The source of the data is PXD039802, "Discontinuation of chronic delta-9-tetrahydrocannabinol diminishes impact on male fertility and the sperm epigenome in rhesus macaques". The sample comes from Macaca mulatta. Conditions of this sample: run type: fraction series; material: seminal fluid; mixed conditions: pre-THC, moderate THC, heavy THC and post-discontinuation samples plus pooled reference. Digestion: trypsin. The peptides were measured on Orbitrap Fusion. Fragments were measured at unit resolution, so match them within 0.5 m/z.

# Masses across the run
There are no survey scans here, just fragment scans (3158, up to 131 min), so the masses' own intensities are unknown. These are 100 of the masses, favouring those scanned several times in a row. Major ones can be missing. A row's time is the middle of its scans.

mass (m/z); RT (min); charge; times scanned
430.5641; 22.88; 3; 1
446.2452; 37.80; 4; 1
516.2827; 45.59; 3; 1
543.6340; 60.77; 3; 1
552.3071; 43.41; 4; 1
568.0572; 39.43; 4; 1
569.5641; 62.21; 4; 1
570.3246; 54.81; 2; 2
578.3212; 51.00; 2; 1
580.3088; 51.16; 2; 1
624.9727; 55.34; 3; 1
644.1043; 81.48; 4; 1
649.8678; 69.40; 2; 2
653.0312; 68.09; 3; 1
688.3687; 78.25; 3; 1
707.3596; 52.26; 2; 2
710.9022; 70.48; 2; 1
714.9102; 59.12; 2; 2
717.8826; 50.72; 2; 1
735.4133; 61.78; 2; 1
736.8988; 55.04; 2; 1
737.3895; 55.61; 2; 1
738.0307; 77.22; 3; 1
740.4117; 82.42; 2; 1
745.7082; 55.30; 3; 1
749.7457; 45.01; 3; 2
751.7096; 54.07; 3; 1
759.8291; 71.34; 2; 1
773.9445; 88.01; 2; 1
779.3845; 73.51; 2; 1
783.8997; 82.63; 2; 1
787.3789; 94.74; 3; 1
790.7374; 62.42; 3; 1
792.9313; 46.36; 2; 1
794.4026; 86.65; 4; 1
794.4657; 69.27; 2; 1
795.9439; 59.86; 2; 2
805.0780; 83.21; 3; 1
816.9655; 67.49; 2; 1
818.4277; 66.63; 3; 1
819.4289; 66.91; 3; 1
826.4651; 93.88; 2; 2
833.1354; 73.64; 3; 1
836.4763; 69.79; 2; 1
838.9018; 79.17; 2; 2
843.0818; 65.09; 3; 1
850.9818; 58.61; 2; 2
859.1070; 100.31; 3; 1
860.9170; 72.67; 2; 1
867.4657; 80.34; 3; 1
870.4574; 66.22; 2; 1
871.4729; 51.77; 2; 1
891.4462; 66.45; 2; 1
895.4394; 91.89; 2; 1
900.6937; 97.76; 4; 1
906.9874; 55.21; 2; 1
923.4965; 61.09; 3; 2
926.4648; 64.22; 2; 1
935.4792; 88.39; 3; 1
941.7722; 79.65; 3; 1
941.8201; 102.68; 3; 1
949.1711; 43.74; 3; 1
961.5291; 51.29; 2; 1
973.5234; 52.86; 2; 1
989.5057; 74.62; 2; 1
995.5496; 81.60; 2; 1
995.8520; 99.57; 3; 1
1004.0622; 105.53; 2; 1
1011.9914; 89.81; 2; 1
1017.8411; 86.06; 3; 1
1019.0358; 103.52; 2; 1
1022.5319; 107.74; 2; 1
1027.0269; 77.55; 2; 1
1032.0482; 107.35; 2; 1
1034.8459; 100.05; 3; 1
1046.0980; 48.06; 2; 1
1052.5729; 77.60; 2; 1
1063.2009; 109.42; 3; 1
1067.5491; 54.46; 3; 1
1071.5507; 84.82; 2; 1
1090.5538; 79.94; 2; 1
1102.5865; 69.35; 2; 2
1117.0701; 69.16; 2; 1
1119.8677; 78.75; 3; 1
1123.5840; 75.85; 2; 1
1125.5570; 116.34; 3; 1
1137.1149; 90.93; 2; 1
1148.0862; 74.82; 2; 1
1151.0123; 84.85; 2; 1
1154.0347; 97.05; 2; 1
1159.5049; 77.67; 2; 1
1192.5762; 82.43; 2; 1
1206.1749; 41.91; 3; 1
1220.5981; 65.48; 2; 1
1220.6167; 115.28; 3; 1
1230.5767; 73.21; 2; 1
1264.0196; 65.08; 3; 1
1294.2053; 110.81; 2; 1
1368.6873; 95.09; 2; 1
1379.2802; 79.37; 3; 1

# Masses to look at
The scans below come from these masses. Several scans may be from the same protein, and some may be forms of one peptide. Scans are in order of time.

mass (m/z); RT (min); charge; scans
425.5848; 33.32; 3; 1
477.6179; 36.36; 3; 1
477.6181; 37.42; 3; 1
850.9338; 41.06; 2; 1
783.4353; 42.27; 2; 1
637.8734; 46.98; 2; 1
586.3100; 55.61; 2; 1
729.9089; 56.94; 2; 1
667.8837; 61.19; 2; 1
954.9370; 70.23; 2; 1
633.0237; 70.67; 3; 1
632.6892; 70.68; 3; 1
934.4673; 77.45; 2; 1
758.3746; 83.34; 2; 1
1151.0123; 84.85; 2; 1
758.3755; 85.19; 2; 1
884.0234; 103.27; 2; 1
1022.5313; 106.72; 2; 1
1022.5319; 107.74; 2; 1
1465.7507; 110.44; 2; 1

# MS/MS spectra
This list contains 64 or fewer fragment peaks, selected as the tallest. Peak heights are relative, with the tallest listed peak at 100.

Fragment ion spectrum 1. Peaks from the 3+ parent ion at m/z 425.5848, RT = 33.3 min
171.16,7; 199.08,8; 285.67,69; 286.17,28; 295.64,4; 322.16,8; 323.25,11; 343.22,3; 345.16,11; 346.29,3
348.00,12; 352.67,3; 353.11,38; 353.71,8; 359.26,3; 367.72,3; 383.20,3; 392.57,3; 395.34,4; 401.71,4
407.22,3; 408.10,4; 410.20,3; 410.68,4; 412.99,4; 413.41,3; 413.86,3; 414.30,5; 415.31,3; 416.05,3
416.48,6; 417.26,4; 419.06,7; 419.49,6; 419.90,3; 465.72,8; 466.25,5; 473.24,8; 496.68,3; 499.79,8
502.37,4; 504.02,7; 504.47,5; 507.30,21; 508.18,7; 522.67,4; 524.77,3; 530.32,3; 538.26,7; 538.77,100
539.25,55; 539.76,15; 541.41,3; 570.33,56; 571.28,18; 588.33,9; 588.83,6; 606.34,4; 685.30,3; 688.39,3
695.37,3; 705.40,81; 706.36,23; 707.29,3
Assignment: [TMTpro]-VVSDPQGIR (95%)
Peak labels: b4 = 705.40; y5++ = 285.67; y5 = 570.33; b4++ = 353.11; b4 isotope = 706.36; y5 isotope = 571.28; y3 = 345.16; y4 = 473.24; y6 = 685.30

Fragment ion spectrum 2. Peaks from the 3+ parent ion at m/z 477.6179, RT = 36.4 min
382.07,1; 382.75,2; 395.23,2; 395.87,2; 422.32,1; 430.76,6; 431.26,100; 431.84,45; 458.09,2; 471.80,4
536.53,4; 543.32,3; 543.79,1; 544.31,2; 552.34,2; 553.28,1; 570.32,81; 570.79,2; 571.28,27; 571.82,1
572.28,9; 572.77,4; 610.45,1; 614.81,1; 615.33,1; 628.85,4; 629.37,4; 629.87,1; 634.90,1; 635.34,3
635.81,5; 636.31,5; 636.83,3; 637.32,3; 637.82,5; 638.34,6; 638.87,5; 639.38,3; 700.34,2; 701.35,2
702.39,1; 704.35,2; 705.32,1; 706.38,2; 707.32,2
Assignment: [TMTpro]-RVVSDPQGIR (90%)
Peak labels: b5++ = 431.26; y5 = 570.32; b9++ = 628.85

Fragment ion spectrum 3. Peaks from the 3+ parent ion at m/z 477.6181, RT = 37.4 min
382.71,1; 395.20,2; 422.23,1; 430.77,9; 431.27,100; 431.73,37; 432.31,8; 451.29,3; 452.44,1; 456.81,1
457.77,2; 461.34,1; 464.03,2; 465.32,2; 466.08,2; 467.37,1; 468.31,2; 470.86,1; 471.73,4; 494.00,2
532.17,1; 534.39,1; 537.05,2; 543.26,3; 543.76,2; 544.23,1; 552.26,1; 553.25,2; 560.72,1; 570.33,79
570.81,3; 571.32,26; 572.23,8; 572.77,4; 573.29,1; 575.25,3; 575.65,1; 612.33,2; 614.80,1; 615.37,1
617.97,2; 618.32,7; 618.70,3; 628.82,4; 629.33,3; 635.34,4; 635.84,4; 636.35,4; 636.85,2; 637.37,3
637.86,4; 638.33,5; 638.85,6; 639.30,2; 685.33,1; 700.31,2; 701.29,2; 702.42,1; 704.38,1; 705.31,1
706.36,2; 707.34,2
Assignment: [TMTpro]-RVVSDPQGIR (99%)
Peak labels: b5++ = 431.27; y5 = 570.33

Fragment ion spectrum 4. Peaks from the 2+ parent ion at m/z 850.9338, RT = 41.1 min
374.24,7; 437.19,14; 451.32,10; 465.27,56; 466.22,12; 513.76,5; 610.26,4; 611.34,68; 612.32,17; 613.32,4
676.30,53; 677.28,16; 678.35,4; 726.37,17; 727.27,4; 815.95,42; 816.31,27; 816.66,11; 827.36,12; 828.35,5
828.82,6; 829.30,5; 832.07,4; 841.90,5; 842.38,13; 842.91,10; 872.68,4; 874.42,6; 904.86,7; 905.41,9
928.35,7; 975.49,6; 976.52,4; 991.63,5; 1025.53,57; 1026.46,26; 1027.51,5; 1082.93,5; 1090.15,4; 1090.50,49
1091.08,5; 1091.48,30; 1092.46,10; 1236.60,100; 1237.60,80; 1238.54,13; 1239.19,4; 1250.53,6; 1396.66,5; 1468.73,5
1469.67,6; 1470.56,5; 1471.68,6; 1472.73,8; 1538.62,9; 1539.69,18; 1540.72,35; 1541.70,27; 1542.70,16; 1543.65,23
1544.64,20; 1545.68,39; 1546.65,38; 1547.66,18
Assignment: [TMTpro]-C[Carbamidomethyl]PNPTTDC[Carbamidomethyl]K[TMTpro] (99%)
Peak labels: y8 = 1236.60; y8 isotope = 1237.60; y2 = 611.34; y6 = 1025.53; b1 = 465.27; b3 = 676.30; b7 = 1090.50; y6 isotope = 1026.46; y2 isotope = 612.32; y3 = 726.37; b3 isotope = 677.28; a1 = 437.19; b1 isotope = 466.22; y4 = 827.36; y1 = 451.32; precursor-NH3++ = 842.91; y5 = 928.35; b5 = 874.42; b6 = 975.49; b8 = 1250.53; y4 isotope = 828.35; precursor-H2O++ = 841.90; y3 isotope = 727.27; b6 isotope = 976.52

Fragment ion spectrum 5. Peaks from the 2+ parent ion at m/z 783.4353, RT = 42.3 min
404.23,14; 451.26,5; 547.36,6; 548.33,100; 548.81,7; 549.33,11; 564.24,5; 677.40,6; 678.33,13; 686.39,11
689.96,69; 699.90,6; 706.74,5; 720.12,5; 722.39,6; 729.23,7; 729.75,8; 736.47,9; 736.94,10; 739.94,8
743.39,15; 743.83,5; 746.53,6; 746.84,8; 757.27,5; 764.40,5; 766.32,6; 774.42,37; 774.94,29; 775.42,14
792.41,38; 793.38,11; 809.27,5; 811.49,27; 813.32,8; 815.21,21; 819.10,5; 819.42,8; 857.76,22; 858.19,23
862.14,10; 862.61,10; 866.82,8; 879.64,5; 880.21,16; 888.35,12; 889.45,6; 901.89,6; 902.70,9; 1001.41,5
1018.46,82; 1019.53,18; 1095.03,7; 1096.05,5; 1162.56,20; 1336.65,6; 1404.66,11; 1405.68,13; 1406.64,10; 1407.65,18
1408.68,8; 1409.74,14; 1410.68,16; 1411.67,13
Assignment: [TMTpro]-VC[Carbamidomethyl]NNPEPK[TMTpro] (99%)
Peak labels: y2 = 548.33; b6 = 1018.46; b4 = 792.41; y7 = 1162.56; b6 isotope = 1019.53; b1 = 404.23; b3 = 678.33; y5 = 888.35; b4 isotope = 793.38; y3 = 677.40; b5 = 889.45; b2 = 564.24; y1 = 451.26; b6-NH3 = 1001.41; a4 = 764.40

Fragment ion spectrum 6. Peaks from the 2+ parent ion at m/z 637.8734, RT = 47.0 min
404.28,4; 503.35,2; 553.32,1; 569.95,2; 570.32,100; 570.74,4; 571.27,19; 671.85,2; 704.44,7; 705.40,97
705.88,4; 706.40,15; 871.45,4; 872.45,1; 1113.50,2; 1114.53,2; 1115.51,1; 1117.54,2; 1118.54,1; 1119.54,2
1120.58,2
Assignment: [TMTpro]-VVSDPQGIR (90%)
Peak labels: y5 = 570.32; b4 = 705.40; y8 = 871.45; b1 = 404.28; b2 = 503.35; y8 isotope = 872.45

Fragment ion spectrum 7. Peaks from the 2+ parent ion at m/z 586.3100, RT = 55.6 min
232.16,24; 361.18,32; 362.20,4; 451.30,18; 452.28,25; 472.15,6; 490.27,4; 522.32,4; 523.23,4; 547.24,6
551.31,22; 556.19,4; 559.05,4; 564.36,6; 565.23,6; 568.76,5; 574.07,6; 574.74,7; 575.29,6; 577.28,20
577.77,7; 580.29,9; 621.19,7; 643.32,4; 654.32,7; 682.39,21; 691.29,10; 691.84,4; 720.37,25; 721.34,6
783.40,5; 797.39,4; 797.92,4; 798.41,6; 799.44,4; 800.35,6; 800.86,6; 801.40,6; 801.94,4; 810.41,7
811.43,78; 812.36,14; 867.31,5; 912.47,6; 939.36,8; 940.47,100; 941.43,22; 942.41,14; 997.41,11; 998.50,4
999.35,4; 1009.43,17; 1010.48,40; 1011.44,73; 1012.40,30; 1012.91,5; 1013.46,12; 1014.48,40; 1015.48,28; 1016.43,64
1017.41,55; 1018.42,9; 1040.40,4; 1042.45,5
Assignment: [TMTpro]-FVMEEGR (99%)
Peak labels: b5 = 940.47; b4 = 811.43; y3 = 361.18; y6 = 720.37; b1 = 452.28; y2 = 232.16; b5 isotope = 941.43; b2 = 551.31; b3 = 682.39; precursor-H2O++ = 577.28; b4 isotope = 812.36; b6 = 997.41; y5 = 621.19; a3 = 654.32; y6 isotope = 721.34; y4-H2O = 472.15; a5 = 912.47; a4 = 783.40; y3 isotope = 362.20; y4 = 490.27; b6 isotope = 998.50

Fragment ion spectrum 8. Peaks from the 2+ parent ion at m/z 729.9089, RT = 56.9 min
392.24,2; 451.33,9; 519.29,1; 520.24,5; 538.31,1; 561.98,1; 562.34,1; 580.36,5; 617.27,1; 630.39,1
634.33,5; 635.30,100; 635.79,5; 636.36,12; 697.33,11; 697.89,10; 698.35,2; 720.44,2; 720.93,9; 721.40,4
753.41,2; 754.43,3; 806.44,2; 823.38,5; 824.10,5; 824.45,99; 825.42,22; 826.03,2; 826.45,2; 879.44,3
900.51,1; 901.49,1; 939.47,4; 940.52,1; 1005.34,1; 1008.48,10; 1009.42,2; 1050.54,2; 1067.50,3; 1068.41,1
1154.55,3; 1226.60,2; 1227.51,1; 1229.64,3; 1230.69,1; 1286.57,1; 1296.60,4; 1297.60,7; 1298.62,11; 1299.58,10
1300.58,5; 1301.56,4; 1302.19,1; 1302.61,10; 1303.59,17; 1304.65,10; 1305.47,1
Assignment: [TMTpro]-SQDPFEK[TMTpro] (95%)
Peak labels: b3 = 635.30; y4 = 824.45; y4 isotope = 825.42; b6 = 1008.48; precursor-H2O++ = 720.93; y1 = 451.33; y2 = 580.36; b2 = 520.24; y5 = 939.47; b5 = 879.44; y6 = 1067.50; b1 = 392.24; b6 isotope = 1009.42; y4-H2O = 806.44; y6 isotope = 1068.41; y5 isotope = 940.52

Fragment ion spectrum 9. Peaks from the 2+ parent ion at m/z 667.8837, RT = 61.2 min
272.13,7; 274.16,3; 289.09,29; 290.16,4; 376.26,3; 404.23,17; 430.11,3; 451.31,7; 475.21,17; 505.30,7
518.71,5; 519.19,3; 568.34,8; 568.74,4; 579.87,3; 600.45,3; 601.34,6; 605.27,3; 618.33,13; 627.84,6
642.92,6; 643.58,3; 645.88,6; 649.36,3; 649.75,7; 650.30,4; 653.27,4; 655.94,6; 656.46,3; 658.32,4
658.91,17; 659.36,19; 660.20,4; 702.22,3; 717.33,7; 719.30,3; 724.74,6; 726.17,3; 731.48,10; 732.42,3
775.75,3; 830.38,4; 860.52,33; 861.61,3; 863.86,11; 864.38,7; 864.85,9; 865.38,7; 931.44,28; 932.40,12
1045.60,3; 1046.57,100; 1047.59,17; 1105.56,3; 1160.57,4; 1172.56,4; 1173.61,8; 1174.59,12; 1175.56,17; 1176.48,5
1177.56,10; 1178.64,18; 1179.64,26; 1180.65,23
Assignment: [TMTpro]-VTILEADNR (99%)
Peak labels: b7 = 1046.57; b5 = 860.52; y2 = 289.09; y8 = 931.44; y4 = 475.21; b7 isotope = 1047.59; precursor-H2O++ = 658.91; b1 or y3 = 404.23; b3 = 618.33; y8 isotope = 932.40; b4 = 731.48; y2-NH3 = 272.13; y6 = 717.33; b2 = 505.30; b8 = 1160.57; y7 = 830.38; a1 = 376.26; b5 isotope = 861.61; b3-H2O = 600.45; b4 isotope = 732.42

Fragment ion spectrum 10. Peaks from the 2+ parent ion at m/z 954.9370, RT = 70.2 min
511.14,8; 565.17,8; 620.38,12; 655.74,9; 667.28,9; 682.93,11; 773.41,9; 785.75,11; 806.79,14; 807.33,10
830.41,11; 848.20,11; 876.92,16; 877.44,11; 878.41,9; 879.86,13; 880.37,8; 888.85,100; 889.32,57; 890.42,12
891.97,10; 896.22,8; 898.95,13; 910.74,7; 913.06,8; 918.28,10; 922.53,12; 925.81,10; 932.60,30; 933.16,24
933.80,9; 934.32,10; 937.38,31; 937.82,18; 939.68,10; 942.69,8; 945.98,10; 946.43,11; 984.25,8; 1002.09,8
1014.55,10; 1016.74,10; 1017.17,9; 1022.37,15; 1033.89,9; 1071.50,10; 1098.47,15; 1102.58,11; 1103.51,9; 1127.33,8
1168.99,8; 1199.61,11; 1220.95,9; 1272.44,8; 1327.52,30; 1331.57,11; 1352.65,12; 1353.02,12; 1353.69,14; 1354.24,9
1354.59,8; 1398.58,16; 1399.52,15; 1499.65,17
Assignment: [TMTpro]-WESNYNTQATNYN (90%)
Peak labels: b8 = 1327.52; b10 = 1499.65; b9 = 1398.58; b6 = 1098.47; b9 isotope = 1399.52; b2 = 620.38; b7 = 1199.61; precursor-H2O++ = 945.98; y11-NH3 = 1272.44; b5 = 984.25; y5-NH3 = 565.17; y4 = 511.14

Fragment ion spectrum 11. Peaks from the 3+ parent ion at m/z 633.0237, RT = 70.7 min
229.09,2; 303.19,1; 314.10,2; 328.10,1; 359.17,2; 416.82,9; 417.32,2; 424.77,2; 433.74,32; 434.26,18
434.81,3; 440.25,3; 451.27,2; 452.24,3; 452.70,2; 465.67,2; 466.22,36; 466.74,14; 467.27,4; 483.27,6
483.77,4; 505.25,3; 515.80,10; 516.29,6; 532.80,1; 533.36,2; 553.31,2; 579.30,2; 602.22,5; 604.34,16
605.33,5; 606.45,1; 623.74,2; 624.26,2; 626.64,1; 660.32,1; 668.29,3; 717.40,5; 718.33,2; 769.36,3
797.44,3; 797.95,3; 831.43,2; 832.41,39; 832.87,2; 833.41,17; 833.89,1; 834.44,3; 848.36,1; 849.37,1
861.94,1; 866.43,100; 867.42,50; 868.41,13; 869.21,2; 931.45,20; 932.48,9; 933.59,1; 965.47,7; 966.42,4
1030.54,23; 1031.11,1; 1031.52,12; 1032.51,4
Assignment: [TMTpro]-EAVLDVVPTDIHQR with an M+1 precursor (99%)
Peak labels: y7 = 866.43; y7 isotope = 867.42; b5 = 832.41; b6++ = 466.22; y7++ = 433.74; b7 = 1030.54; b6 = 931.45; b1 = 434.26; b3 = 604.34; b7++ = 515.80; b6 isotope = 932.48; b5++ = 416.82; y8 = 965.47; y8++ = 483.27; b4 = 717.40; b3 isotope = 605.33; y8 isotope = 966.42; b12++ = 797.44; b2 = 505.25; y5 = 668.29; y6 = 769.36; y3 = 440.25; y4 = 553.31; b4 isotope = 718.33

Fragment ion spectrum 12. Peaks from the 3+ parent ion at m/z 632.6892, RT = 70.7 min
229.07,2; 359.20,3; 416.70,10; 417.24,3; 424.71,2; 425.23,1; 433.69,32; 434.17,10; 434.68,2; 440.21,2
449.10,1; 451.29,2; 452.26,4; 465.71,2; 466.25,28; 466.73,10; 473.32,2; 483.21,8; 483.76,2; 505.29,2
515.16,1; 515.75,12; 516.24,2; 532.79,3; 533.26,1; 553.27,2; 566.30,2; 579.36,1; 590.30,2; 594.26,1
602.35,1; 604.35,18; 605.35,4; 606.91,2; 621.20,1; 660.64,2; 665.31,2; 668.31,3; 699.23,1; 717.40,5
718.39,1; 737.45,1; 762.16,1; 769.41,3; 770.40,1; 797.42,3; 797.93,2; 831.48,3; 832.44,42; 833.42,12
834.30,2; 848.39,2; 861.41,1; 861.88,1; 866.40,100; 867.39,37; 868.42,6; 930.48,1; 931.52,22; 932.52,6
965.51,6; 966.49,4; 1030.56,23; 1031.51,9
Assignment: [TMTpro]-EAVLDVVPTDIHQR (99%)
Peak labels: y7 = 866.40; b5 = 832.44; y7 isotope = 867.39; y7++ = 433.69; b6++ = 466.25; b7 = 1030.56; b6 = 931.52; b3 = 604.35; b5 isotope = 833.42; b7++ = 515.75; b5++ = 416.70; b1 = 434.17; b7 isotope = 1031.51; y8++ = 483.21; y8 = 965.51; b6 isotope = 932.52; b4 = 717.40; b3 isotope = 605.35; y8 isotope = 966.49; y5 = 668.31; y6 = 769.41; y9++ = 532.79; b12++ = 797.42; y4 = 553.27; b2 = 505.29; y7-H2O = 848.39; y6 isotope = 770.40; b4 isotope = 718.39

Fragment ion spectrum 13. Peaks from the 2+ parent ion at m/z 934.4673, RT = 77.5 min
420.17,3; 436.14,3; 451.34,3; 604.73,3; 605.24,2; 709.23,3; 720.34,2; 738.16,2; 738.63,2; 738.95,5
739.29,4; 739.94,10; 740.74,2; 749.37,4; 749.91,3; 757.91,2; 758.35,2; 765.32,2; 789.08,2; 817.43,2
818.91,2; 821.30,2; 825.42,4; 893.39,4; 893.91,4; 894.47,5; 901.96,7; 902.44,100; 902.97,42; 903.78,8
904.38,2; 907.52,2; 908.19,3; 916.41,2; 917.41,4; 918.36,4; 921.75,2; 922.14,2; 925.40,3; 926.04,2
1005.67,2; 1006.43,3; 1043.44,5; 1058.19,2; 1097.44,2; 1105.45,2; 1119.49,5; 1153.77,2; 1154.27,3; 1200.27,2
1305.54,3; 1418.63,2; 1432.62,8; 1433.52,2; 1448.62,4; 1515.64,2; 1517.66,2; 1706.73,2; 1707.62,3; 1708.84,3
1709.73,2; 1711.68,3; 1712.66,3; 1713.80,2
Assignment: [TMTpro]-DQNTGWIGELGAM[Oxidation]R (90%)
Peak labels: b7 = 1119.49; y13 = 1448.62; y7 = 749.37; b1 = 420.17; b9 = 1305.54; b6 = 1006.43; precursor-H2O++ = 925.40; b10 = 1418.63

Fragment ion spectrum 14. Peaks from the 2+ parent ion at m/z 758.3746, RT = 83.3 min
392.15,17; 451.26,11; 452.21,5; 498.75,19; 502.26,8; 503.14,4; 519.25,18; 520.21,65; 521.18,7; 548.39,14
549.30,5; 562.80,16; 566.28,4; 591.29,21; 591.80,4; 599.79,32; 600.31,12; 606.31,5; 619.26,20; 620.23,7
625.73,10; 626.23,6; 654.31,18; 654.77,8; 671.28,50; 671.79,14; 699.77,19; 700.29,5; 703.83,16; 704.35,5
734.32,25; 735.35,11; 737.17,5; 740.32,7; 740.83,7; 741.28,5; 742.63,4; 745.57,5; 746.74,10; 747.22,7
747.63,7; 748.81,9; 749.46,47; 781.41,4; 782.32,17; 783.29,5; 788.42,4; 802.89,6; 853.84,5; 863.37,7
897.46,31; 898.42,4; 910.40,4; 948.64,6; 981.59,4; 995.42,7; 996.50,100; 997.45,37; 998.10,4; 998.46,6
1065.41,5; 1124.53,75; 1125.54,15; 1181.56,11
Assignment: [TMTpro]-DVSQYVQGC[Carbamidomethyl]GV (99%)
Peak labels: b6 = 996.50; b7 = 1124.53; y5 = 520.21; precursor-H2O++ = 749.46; y9 = 997.45; b5 = 897.46; b4 = 734.32; y6 = 619.26; b2 = 519.25; y7 = 782.32; y4 = 392.15; b7 isotope = 1125.54; b8 = 1181.56; b4 isotope = 735.35; y5 isotope = 521.18; y6 isotope = 620.23; b3 = 606.31; y7 isotope = 783.29; b5 isotope = 898.42; y8 = 910.40

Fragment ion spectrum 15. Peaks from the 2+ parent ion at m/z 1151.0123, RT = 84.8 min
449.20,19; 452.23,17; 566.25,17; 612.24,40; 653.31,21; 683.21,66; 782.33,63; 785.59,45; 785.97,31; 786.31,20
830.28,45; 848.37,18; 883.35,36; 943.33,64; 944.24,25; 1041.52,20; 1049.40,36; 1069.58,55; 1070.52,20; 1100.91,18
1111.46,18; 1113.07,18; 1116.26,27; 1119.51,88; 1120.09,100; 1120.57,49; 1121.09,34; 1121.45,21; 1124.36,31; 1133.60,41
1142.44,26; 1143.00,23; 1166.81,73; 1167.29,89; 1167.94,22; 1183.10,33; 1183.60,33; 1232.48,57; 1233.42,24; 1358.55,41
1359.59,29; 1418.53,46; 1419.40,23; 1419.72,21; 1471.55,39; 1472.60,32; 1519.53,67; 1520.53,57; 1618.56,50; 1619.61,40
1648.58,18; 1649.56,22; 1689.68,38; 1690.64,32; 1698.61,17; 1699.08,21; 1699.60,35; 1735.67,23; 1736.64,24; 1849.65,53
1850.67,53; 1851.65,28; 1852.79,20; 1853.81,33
Assignment: [TMTpro]-FNSETGEC[Carbamidomethyl]ELFAYGGC[Carbamidomethyl]R (99%)
Peak labels: y13 = 1519.53; y6 = 683.21; y8 = 943.33; b4 = 782.33; y10 = 1232.48; y13 isotope = 1520.53; b7 = 1069.58; y16 isotope = 1850.67; y16 = 1849.65; b11 = 1618.56; y12 = 1418.53; y7 = 830.28; b9 = 1358.55; b11 isotope = 1619.61; y5 = 612.24; b10 = 1471.55; b12 = 1689.68; b5 = 883.35; b12 isotope = 1690.64; b10 isotope = 1472.60; b9 isotope = 1359.59; y8 isotope = 944.24; y10 isotope = 1233.42; y15 isotope = 1736.64; y12 isotope = 1419.40; y15 = 1735.67; y14 isotope = 1649.56; b3 = 653.31; b13 = 1852.79; a7 = 1041.52; b7 isotope = 1070.52; y4 = 449.20; y14 = 1648.58; b1 = 452.23; b2 = 566.25

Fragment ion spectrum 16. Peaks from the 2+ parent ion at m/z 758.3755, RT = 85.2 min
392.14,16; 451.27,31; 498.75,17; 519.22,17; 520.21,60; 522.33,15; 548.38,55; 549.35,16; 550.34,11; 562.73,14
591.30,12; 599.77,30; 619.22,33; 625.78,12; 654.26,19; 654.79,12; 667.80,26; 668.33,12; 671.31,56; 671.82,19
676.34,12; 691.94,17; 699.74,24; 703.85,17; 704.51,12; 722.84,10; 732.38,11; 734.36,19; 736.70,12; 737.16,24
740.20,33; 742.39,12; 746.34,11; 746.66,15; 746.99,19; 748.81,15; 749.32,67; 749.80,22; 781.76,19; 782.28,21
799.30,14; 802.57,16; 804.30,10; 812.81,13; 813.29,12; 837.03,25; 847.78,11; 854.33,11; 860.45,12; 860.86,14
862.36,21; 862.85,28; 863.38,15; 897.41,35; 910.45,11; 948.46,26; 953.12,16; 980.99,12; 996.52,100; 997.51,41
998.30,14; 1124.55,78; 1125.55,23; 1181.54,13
The same precursor as scan 14, but 2 min later. The peaks in common include scan 14's b6, b7, b8, y4, y5, y6, y7 and y8.
Assignment: [TMTpro]-DVSQYVQGC[Carbamidomethyl]GV (99%)
Peak labels: b6 = 996.52; b7 = 1124.55; precursor-H2O++ = 749.32; y5 = 520.21; b5 = 897.41; y6 = 619.22; b7 isotope = 1125.55; y7 = 782.28; b4 = 734.36; b2 = 519.22; y4 = 392.14; b8 = 1181.54; y8 = 910.45

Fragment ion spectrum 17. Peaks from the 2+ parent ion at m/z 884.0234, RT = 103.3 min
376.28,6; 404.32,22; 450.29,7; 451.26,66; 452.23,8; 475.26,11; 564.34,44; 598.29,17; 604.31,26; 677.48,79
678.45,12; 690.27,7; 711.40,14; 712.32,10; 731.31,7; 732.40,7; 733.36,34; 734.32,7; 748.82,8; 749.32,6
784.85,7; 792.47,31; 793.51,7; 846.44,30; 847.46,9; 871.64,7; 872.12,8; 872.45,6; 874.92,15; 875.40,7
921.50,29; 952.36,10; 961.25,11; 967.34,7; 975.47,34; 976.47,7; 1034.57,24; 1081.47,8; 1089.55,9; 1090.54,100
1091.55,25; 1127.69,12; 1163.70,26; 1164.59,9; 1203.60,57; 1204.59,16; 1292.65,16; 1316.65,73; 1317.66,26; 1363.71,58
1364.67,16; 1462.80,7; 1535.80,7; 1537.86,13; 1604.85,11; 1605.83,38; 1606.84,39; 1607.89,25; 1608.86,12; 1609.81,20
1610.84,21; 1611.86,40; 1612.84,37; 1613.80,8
Assignment: [TMTpro]-VAEEIEDIIK[TMTpro] (99%)
Peak labels: b7 = 1090.54; y3 = 677.48; b9 = 1316.65; y1 = 451.26; y9 = 1363.71; b8 = 1203.60; y2 = 564.34; b4 = 733.36; b6 = 975.47; y4 = 792.47; b5 = 846.44; y5 = 921.50; y7 = 1163.70; b3 = 604.31; b9 isotope = 1317.66; b7 isotope = 1091.55; y6 = 1034.57; b1 = 404.32; y8 = 1292.65; y9 isotope = 1364.67; b8 isotope = 1204.59; precursor-H2O++ = 874.92; y3 isotope = 678.45; b2 = 475.26; b5 isotope = 847.46; y7 isotope = 1164.59; y4 isotope = 793.51; b4 isotope = 734.32; b6 isotope = 976.47; a1 = 376.28

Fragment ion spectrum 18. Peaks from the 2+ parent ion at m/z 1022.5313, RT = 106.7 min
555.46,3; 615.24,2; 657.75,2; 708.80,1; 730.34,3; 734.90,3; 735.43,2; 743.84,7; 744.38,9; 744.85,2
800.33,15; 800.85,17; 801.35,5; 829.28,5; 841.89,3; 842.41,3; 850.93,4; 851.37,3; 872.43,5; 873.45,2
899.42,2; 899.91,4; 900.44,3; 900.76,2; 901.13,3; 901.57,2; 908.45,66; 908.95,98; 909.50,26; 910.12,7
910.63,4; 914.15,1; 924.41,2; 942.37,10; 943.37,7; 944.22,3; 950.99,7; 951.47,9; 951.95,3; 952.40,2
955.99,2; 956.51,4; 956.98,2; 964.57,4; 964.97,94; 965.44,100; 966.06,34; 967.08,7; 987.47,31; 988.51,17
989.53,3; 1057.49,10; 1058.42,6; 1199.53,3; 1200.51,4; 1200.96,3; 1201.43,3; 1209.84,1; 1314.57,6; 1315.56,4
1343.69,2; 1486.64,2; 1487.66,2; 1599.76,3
Assignment: [TMTpro]-LHFGIDPDDTAITDLP (99%)
Peak labels: b15++ = 965.44; b14++ = 908.95; b6 = 987.47; b6 isotope = 988.51; b12++ = 800.85; y10 = 1057.49; y9-H2O = 942.37; b11++ = 744.38; y9-H2O isotope = 943.37; y10 isotope = 1058.42; b9 = 1314.57; b5 = 872.43; b9 isotope = 1315.56; b8 = 1199.53; y7 = 730.34; b12 = 1599.76; b2 = 555.46; b5 isotope = 873.45; b11 = 1486.64

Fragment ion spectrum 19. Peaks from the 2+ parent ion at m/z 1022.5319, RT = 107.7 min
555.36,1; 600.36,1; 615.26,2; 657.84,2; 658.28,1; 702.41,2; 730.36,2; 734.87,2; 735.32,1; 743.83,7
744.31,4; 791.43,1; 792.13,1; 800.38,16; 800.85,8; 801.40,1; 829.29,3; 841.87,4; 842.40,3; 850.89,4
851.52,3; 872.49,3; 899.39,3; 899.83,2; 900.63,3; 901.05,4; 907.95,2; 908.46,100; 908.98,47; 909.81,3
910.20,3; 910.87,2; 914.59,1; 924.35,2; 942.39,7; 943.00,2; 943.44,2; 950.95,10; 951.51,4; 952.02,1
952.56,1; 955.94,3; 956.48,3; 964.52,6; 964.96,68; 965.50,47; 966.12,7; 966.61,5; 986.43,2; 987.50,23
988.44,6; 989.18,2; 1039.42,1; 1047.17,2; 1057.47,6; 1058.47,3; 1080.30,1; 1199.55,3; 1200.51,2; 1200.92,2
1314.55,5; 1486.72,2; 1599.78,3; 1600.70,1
The same precursor as scan 18. Recurring here: that scan's b9, b11, b12, b12++, b14++, b15++, y7 and y10.
Assignment: [TMTpro]-LHFGIDPDDTAITDLP (99%)
Peak labels: b14++ = 908.46; b15++ = 964.96; b6 = 987.50; b12++ = 800.38; y9-H2O = 942.39; b11++ = 743.83; y10 = 1057.47; b6 isotope = 988.44; b9 = 1314.55; b13++ = 850.89; b12 = 1599.78; b8 = 1199.55; b5 = 872.49; y10 isotope = 1058.47; b8 isotope = 1200.51; b11 = 1486.72; y7 = 730.36; b12 isotope = 1600.70

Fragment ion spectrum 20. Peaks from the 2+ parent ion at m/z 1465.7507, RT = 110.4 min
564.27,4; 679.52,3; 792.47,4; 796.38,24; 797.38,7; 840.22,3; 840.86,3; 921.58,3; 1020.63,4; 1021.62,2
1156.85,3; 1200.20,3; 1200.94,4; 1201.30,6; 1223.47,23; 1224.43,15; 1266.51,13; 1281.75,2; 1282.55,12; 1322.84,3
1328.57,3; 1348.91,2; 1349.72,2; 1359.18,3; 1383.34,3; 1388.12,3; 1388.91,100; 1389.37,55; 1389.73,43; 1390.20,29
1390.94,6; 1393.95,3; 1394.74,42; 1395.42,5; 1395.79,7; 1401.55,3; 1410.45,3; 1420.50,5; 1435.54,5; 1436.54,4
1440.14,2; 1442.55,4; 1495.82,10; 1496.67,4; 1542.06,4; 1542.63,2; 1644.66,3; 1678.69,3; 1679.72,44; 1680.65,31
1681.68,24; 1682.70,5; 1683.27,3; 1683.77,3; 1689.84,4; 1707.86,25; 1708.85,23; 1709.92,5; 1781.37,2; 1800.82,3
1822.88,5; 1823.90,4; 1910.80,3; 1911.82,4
Assignment: [TMTpro]-DFNDPSQDPDFTQVVELDLK[TMTpro] (90%)
Peak labels: y12 = 1707.86; b4 = 796.38; b8 = 1223.47; y12 isotope = 1708.85; b8 isotope = 1224.43; y10 = 1495.82; b4 isotope = 797.38; y13 = 1822.88; b10 = 1435.54; y6 = 1020.63; y12-H2O = 1689.84; y2 = 564.27; y4 = 792.47; y10 isotope = 1496.67; y13 isotope = 1823.90; b10 isotope = 1436.54; b14 = 1910.80; y5 = 921.58; y6 isotope = 1021.62

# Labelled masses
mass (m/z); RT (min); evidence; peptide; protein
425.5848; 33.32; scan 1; [TMTpro]-VVSDPQGIR; LYZ
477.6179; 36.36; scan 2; [TMTpro]-RVVSDPQGIR; LYZ
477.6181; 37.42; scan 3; [TMTpro]-RVVSDPQGIR; LYZ
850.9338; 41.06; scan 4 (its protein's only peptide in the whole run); [TMTpro]-C[Carbamidomethyl]PNPTTDC[Carbamidomethyl]K[TMTpro]; C14H11orf91 (rests on one peptide)
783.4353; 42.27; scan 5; [TMTpro]-VC[Carbamidomethyl]NNPEPK[TMTpro]; SEMA5A
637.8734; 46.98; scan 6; [TMTpro]-VVSDPQGIR; LYZ
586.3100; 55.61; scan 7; [TMTpro]-FVMEEGR; FBP1
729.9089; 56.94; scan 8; [TMTpro]-SQDPFEK[TMTpro]; IL4I1
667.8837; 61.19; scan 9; [TMTpro]-VTILEADNR; IL4I1
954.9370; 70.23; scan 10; [TMTpro]-WESNYNTQATNYN; LYZ
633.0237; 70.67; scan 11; [TMTpro]-EAVLDVVPTDIHQR with an M+1 precursor; FBP1
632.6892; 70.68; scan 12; [TMTpro]-EAVLDVVPTDIHQR; FBP1
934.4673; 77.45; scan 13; [TMTpro]-DQNTGWIGELGAM[Oxidation]R; IL4I1
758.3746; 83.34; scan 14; [TMTpro]-DVSQYVQGC[Carbamidomethyl]GV; LYZ
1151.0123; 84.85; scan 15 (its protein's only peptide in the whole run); [TMTpro]-FNSETGEC[Carbamidomethyl]ELFAYGGC[Carbamidomethyl]R; SPINT3 (rests on one peptide)
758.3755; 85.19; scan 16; [TMTpro]-DVSQYVQGC[Carbamidomethyl]GV; LYZ
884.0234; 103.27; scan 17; [TMTpro]-VAEEIEDIIK[TMTpro]; Gamma-glutamylcyclotransferase (A0A8J8YJA9)
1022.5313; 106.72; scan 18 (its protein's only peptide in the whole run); [TMTpro]-LHFGIDPDDTAITDLP; ASRGL1 (rests on one peptide)
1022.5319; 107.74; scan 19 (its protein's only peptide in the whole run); [TMTpro]-LHFGIDPDDTAITDLP; ASRGL1 (rests on one peptide)
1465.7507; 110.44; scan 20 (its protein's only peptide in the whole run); [TMTpro]-DFNDPSQDPDFTQVVELDLK[TMTpro]; Cytoplasmic aconitate hydratase (G7NFP3) (rests on one peptide)

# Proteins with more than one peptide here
- Scans 1, 2, 3, 6, 10, 14 and 16: 4 peptides of Lysozyme C (LYZ, P30201). These scans cover residues 52-64, 116-125 and 138-148 of its 148 residues.
- Scans 7, 11 and 12: 2 peptides of Fructose-1,6-bisphosphatase 1 (FBP1, F6YGC3). These scans cover residues 143-149 and 427-440 of its 467 residues.
- Scans 8, 9 and 13: 3 peptides of Amine oxidase (IL4I1, F6PJF4). These scans cover residues 51-57, 107-115 and 125-138 of its 589 residues.